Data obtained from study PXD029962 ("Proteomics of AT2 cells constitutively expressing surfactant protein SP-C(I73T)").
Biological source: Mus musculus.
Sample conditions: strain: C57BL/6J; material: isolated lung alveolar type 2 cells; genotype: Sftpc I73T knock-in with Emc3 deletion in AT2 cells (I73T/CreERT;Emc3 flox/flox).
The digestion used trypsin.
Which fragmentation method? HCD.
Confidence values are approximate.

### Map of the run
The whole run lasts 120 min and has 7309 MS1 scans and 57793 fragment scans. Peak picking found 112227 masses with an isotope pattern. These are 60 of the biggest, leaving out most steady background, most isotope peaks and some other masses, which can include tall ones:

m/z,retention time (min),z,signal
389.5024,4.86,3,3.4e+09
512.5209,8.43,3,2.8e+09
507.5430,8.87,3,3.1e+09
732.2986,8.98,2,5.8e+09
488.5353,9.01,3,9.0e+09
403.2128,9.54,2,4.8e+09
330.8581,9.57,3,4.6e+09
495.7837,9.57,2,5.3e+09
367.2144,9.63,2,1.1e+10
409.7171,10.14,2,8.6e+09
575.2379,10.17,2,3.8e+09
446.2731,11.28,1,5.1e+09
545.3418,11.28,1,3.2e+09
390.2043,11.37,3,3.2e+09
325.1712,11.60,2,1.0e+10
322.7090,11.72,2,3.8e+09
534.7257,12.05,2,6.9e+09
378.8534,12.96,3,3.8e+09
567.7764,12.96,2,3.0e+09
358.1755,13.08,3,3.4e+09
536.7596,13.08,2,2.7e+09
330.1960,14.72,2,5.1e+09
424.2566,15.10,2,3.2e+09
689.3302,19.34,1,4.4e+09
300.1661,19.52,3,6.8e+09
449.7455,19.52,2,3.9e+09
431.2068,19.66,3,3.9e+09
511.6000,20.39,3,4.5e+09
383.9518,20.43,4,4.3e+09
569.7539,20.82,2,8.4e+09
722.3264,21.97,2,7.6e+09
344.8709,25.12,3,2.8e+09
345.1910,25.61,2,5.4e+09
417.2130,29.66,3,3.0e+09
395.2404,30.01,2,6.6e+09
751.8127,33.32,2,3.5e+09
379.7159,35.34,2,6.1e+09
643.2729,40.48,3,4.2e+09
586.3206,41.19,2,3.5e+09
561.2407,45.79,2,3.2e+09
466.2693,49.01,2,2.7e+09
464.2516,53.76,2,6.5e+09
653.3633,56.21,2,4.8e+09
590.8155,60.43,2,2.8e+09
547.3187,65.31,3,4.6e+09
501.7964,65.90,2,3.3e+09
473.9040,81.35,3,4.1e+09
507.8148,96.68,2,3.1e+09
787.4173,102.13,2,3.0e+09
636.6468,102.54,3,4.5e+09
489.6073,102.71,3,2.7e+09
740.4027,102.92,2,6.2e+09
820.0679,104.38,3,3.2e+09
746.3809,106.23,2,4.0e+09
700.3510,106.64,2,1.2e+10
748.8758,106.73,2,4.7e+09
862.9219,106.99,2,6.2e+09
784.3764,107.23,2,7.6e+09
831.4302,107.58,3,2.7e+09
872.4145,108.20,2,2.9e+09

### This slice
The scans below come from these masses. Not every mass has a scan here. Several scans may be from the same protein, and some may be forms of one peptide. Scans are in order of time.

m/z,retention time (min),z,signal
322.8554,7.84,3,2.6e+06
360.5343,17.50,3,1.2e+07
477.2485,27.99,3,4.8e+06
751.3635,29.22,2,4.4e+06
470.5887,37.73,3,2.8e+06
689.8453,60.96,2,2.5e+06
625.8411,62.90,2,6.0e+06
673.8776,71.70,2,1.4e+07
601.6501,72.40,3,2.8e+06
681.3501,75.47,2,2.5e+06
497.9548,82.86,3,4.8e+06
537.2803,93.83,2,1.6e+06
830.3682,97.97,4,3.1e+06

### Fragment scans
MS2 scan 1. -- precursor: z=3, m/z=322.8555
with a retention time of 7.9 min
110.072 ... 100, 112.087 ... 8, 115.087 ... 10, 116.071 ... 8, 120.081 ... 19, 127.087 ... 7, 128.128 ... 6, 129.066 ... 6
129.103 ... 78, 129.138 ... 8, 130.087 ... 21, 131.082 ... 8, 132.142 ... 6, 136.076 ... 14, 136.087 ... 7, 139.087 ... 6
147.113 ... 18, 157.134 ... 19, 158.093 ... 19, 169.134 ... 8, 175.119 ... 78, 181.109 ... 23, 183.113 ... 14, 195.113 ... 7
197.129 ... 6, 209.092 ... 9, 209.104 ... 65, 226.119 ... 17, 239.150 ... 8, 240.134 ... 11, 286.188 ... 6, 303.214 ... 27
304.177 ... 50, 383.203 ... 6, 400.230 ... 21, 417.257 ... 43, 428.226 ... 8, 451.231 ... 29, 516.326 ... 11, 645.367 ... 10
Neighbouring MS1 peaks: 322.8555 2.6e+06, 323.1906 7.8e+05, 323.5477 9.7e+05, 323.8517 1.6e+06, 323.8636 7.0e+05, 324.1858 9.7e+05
Peak labels: 175.119 -> y_1, 303.214 -> y_2, 417.257 -> y_3, 516.326 -> y_4, 645.367 -> y_5, 209.104 -> b_2, 451.231 -> b_4, 226.119 -> b_4++, 158.093 -> y_1-NH3, 286.188 -> y_2-NH3, 400.230 -> y_3-NH3, 304.177 -> b_3-H2O, 181.109 -> a_2, 110.072 -> H immonium, 112.087 -> R-NH3 immonium
Best candidate: HAIEVNKR (99%)

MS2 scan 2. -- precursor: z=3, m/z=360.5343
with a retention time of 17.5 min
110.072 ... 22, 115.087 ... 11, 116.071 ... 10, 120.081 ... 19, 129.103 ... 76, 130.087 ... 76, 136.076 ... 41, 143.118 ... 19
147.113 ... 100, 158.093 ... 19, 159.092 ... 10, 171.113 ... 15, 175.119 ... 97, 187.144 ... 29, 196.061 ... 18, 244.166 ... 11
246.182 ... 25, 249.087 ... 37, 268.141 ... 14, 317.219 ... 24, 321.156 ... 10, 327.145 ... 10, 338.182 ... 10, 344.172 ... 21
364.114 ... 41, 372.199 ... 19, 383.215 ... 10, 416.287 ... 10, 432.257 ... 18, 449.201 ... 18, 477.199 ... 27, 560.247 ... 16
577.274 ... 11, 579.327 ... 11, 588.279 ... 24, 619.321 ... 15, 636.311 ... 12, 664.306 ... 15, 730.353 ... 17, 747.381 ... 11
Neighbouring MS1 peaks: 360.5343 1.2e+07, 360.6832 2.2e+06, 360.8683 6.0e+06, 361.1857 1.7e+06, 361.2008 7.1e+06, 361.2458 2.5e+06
Peak labels: 147.113 -> y_1, 246.182 -> y_2, 317.219 -> y_3, 416.287 -> y_4, 372.199 -> b_3, 664.306 -> b_5, 129.103 -> y_1-H2O, 130.087 -> y_1-NH3, 636.311 -> a_5, 577.274 -> int QRYE, 136.076 -> Y immonium
Best candidate: SQRYEVAVK (99%)

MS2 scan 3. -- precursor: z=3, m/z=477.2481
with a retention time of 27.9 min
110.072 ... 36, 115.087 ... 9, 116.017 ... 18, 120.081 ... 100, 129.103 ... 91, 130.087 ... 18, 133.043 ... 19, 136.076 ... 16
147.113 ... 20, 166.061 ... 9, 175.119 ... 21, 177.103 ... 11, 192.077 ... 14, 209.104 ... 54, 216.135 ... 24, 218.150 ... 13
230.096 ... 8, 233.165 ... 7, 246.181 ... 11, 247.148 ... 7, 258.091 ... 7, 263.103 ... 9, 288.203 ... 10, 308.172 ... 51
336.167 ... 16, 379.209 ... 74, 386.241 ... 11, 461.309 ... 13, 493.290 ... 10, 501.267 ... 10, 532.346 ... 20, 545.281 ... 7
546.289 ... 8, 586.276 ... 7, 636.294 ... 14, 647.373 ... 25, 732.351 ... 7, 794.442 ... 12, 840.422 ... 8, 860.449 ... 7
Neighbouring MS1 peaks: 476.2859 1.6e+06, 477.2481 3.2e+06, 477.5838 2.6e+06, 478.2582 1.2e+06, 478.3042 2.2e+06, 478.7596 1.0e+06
Peak labels: 147.113 -> y_1, 246.181 -> y_2, 461.309 -> y_4, 532.346 -> y_5, 647.373 -> y_6, 794.442 -> y_7, 209.104 -> b_2, 308.172 -> b_3, 379.209 -> b_4, 636.294 -> b_6, 129.103 -> y_1-H2O, 130.087 -> y_1-NH3, 216.135 -> int SK, 230.096 -> int PC[+57.0215]-CO, 258.091 -> int PC[+57.0215], 263.103 -> int FD, 386.241 -> int ASKV, 110.072 -> H immonium, 120.081 -> F immonium, 133.043 -> C(cam) immonium
Best candidate: AHVAPC[+57.0215]FDASKVK (99%)

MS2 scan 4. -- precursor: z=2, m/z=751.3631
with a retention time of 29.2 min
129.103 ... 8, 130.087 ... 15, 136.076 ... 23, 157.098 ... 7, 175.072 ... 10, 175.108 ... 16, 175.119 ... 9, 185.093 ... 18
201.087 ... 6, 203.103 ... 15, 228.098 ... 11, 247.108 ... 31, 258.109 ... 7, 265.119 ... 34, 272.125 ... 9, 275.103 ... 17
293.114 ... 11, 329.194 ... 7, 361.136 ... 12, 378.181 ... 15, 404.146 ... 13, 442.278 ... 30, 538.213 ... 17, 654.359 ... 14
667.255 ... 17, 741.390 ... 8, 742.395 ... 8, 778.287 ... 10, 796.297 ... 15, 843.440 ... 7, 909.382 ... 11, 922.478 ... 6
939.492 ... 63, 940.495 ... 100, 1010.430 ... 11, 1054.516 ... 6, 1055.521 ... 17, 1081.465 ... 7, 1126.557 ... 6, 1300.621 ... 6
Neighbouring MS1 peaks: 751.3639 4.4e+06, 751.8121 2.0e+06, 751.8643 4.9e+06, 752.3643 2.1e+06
Peak labels: 175.119 -> y_1, 329.194 -> y_3, 442.278 -> y_4, 654.359 -> y_6, 741.390 -> y_7, 939.492 -> y_9, 1054.516 -> y_10, 203.103 -> b_2, 185.093 -> b_2-H2O, 272.125 -> b_3-H2O, 175.108 -> a_2, 361.136 -> int SSAD
Best candidate: TTSSADPTSPDLGPR (99%)
Looks chimeric with: EYEATLEEC[+57.0215]C[+57.0215]AK (2+, m/z 751.81): 293.114 -> b_2, 378.181 -> y_3, 538.213 -> y_4, 667.255 -> y_5, 796.297 -> y_6, 909.382 -> y_7, 1010.430 -> y_8, 1081.465 -> y_9

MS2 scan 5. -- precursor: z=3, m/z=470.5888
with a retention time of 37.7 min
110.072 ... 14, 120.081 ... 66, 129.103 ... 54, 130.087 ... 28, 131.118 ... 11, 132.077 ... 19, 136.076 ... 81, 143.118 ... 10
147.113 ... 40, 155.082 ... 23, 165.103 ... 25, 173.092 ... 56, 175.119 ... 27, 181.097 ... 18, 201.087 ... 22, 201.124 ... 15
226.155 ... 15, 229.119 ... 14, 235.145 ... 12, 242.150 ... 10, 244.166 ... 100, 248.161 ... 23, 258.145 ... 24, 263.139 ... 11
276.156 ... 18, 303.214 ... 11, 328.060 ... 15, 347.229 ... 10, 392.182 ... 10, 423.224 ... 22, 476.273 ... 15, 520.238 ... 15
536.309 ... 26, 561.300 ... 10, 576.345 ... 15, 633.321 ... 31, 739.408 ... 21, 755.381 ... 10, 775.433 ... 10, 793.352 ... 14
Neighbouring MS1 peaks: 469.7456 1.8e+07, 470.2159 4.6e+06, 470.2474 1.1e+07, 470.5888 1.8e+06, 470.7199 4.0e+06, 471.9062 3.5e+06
Peak labels: 175.119 -> y_1, 755.381 -> y_7, 242.150 -> b_2, 739.408 -> b_8-NH3, 110.072 -> H immonium
Best candidate: LQALSAATAEHAAR (60%); else YQAVTATLEEKR picked at isotope +1 (15%)
The evidence is split between these peptides.

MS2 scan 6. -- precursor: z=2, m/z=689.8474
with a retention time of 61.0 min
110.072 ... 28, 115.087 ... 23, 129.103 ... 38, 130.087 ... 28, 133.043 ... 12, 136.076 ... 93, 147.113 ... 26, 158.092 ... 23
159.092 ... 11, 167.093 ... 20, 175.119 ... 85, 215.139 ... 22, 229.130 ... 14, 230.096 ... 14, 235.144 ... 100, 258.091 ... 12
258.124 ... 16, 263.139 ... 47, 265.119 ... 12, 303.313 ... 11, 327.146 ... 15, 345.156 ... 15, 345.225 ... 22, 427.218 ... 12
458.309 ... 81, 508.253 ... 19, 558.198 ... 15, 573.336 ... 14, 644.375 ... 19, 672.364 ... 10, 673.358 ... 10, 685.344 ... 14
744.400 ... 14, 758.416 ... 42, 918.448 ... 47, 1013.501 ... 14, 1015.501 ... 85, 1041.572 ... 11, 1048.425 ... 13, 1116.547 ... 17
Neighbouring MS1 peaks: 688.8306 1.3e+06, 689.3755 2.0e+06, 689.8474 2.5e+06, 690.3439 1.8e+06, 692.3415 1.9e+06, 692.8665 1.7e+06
Peak labels: 175.119 -> y_1, 345.225 -> y_3, 458.309 -> y_4, 573.336 -> y_5, 644.375 -> y_6, 758.416 -> y_7, 918.448 -> y_8, 1015.501 -> y_9, 508.253 -> y_9++, 1116.547 -> y_10, 263.139 -> b_2, 158.092 -> y_1-NH3, 235.144 -> a_2, 230.096 -> int PC[+57.0215]-CO, 258.091 -> int PC[+57.0215], 265.119 -> int YT, 558.198 -> int PC[+57.0215]NAD, 133.043 -> C(cam) immonium, 136.076 -> Y immonium
Best candidate: VYTPC[+57.0215]NADIGLR (99%)

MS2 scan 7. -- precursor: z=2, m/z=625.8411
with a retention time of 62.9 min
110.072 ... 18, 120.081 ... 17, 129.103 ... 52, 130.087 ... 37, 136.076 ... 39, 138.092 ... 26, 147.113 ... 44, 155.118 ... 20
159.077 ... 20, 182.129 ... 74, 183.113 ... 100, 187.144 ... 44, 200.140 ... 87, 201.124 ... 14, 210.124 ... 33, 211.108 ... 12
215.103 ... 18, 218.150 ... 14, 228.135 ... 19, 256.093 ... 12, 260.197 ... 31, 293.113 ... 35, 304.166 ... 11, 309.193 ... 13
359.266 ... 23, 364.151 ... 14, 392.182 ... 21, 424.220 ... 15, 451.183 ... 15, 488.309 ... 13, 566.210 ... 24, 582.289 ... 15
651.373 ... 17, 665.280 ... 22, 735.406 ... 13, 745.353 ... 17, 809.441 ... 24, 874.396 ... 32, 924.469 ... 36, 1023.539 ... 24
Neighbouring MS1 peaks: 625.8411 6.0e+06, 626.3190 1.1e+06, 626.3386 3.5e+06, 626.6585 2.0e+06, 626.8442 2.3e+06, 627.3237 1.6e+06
Peak labels: 147.113 -> y_1, 260.197 -> y_2, 359.266 -> y_3, 488.309 -> y_4, 651.373 -> y_5, 809.441 -> y_7, 924.469 -> y_8, 1023.539 -> y_9, 228.135 -> b_2, 129.103 -> y_1-H2O, 130.087 -> y_1-NH3, 210.124 -> b_2-H2O, 211.108 -> b_2-NH3, 309.193 -> b_3-H2O, 424.220 -> b_4-H2O, 582.289 -> b_6-H2O, 745.353 -> b_7-H2O, 874.396 -> b_8-H2O, 200.140 -> a_2, 159.077 -> int SA, 215.103 -> int VD, 293.113 -> int YE, 364.151 -> int AYE, 392.182 -> int YEV, 451.183 -> int SAYE, 136.076 -> Y immonium
Best candidate: QVVDSAYEVIK (90%)

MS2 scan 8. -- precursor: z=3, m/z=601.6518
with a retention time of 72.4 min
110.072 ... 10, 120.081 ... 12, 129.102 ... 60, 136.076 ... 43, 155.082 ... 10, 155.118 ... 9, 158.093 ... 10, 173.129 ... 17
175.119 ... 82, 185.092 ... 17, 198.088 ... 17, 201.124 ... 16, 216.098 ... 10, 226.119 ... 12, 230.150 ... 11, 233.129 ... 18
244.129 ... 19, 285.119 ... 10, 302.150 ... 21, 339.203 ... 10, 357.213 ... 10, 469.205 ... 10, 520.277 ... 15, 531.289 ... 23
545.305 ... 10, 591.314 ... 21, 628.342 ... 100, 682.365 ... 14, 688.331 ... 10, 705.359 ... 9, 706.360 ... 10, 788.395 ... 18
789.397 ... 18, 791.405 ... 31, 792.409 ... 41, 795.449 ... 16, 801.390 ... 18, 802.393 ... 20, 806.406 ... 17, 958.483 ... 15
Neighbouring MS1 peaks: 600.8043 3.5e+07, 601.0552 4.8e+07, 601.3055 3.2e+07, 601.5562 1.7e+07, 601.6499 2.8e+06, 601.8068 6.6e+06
Peak labels: 175.119 -> y_1, 545.305 -> y_4, 682.365 -> y_5, 795.449 -> y_6, 591.314 -> y_10++, 230.150 -> b_2, 158.093 -> y_1-NH3, 302.150 -> b_5-H2O++, 110.072 -> H immonium, 136.076 -> Y immonium
Best candidate: TKMPYTDAVIHEIQR picked at isotope +1 (90%)

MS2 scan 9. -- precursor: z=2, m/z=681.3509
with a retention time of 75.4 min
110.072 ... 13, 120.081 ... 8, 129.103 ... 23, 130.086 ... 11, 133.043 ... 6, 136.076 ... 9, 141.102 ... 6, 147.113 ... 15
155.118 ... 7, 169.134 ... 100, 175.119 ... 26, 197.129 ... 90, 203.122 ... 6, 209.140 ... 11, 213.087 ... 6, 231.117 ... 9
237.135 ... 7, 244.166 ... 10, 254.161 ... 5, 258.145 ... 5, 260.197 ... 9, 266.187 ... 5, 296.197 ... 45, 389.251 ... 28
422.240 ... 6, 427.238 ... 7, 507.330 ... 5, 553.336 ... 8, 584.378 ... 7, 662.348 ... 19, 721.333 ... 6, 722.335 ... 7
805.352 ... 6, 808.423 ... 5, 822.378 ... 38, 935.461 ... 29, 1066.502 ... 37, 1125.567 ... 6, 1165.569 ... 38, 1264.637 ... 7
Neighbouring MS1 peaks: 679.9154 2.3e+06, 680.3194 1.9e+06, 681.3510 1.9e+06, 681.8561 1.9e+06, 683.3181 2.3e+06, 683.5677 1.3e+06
Peak labels: 175.119 -> y_1, 389.251 -> y_3, 662.348 -> y_6, 822.378 -> y_7, 935.461 -> y_8, 1066.502 -> y_9, 1165.569 -> y_10, 1264.637 -> y_11, 197.129 -> b_2, 296.197 -> b_3, 427.238 -> b_4, 805.352 -> y_7-NH3, 169.134 -> a_2, 203.122 -> int VM-CO, 231.117 -> int VM, 133.043 -> C(cam) immonium
Best candidate: PVVMLC[+57.0215]GTDTIR (99%)

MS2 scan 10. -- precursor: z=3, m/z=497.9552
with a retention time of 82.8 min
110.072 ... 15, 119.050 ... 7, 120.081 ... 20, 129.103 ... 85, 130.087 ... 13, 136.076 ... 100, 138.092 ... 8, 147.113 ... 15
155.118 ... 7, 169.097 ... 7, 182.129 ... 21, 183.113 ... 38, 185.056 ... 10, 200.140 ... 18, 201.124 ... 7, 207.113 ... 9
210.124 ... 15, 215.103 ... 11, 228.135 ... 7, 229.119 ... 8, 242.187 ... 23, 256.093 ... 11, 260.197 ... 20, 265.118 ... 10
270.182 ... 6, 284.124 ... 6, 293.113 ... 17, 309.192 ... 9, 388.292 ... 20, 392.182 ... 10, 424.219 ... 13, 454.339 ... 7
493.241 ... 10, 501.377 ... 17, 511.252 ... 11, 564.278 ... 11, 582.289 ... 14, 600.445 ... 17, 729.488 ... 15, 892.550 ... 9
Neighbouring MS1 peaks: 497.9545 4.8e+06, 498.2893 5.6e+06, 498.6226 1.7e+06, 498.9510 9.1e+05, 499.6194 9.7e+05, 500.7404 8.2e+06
Against scan 7, this peptide measures about 241.18 Da heavier. Shared peaks include scan 7's b_2, y_1 and y_2. Shifted by that mass: that scan's y_3 to 600.445 (y_5 here), y_4 to 729.488 (y_6 here), y_5 to 892.550 (y_7 here).
Peak labels: 147.113 -> y_1, 260.197 -> y_2, 388.292 -> y_3, 501.377 -> y_4, 600.445 -> y_5, 729.488 -> y_6, 892.550 -> y_7, 228.135 -> b_2, 129.103 -> y_1-H2O, 130.087 -> y_1-NH3, 242.187 -> y_2-H2O, 210.124 -> b_2-H2O, 309.192 -> b_3-H2O, 424.219 -> b_4-H2O, 511.252 -> b_5-H2O, 582.289 -> b_6-H2O, 200.140 -> a_2, 201.124 -> int EV-CO, 215.103 -> int VD, 229.119 -> int EV, 265.118 -> int YE-CO, 293.113 -> int YE, 392.182 -> int YEV, 454.339 -> int VIKL, 136.076 -> Y immonium
Best candidate: QVVDSAYEVIKLK (99%)

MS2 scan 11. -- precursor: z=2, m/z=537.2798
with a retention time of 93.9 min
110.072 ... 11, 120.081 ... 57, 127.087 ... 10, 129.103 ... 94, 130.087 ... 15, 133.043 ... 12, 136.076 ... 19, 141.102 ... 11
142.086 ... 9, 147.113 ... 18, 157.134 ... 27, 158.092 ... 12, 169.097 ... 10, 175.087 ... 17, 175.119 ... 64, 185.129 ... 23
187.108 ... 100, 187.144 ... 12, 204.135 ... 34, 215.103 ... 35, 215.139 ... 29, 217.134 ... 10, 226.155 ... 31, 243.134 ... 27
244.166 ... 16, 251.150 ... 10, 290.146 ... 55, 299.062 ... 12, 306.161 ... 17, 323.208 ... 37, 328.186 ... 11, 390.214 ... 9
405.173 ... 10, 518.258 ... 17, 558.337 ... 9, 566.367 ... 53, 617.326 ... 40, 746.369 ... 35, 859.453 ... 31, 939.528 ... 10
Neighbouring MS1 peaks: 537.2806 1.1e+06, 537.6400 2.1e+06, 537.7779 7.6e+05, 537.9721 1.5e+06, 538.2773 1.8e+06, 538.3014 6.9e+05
Peak labels: 175.119 -> y_1, 290.146 -> y_2, 405.173 -> y_3, 518.258 -> y_4, 617.326 -> y_5, 746.369 -> y_6, 859.453 -> y_7, 215.103 -> b_2, 328.186 -> b_3, 158.092 -> y_1-NH3, 187.108 -> a_2
Best candidate: DVLEVLDDR (99%)

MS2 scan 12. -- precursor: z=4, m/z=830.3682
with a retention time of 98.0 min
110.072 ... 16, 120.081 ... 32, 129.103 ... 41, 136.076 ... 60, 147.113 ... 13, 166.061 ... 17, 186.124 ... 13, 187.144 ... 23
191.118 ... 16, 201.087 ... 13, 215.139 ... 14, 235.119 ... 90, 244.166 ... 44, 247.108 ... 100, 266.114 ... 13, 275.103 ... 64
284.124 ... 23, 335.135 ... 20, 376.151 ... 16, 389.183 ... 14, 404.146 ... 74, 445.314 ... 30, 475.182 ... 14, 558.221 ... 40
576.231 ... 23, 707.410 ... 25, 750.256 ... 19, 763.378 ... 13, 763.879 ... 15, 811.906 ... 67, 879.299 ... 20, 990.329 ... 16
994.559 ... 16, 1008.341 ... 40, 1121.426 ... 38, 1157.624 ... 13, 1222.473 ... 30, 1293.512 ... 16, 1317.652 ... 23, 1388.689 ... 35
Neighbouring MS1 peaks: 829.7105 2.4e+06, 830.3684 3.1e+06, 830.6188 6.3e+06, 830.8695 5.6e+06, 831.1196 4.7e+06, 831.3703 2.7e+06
Peak labels: none made
Best candidate: none found

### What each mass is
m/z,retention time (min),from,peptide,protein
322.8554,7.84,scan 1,HAIEVNKR,Cdc23
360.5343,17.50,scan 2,SQRYEVAVK,Acox1
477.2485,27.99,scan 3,AHVAPC[+57.0215]FDASKVK,Flna
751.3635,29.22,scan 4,TTSSADPTSPDLGPR,Eps8l1
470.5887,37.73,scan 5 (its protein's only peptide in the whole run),LQALSAATAEHAAR (uncertain),"Rassf7, if the peptide is right (rests on one peptide)"
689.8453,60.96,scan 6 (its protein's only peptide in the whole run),VYTPC[+57.0215]NADIGLR,Pde12 (rests on one peptide)
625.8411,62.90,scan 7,QVVDSAYEVIK,Ldha
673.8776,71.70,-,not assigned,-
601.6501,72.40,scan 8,TKMPYTDAVIHEIQR picked at isotope +1,a variant or close relative of Cyp2b10
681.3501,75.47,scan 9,PVVMLC[+57.0215]GTDTIR,Cyp2b10 (or a close relative)
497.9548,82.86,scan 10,QVVDSAYEVIKLK,Ldha
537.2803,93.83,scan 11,DVLEVLDDR,Eps8l1
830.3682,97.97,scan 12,not assigned,-

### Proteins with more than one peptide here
- Scans 4 and 11: 2 peptides of Epidermal growth factor receptor kinase substrate 8-like protein 1 (Eps8l1, Q8R5F8). These scans cover residues 231-245 and 502-510 of its 716 residues.
- Scans 7 and 10: 2 peptides of L-lactate dehydrogenase A chain (Ldha, P06151). These scans cover residues 233-245 of its 332 residues.
- Scans 8 and 9: 2 peptides of Cytochrome P450 2B10 (Cyp2b10, P12791) or of its close relatives.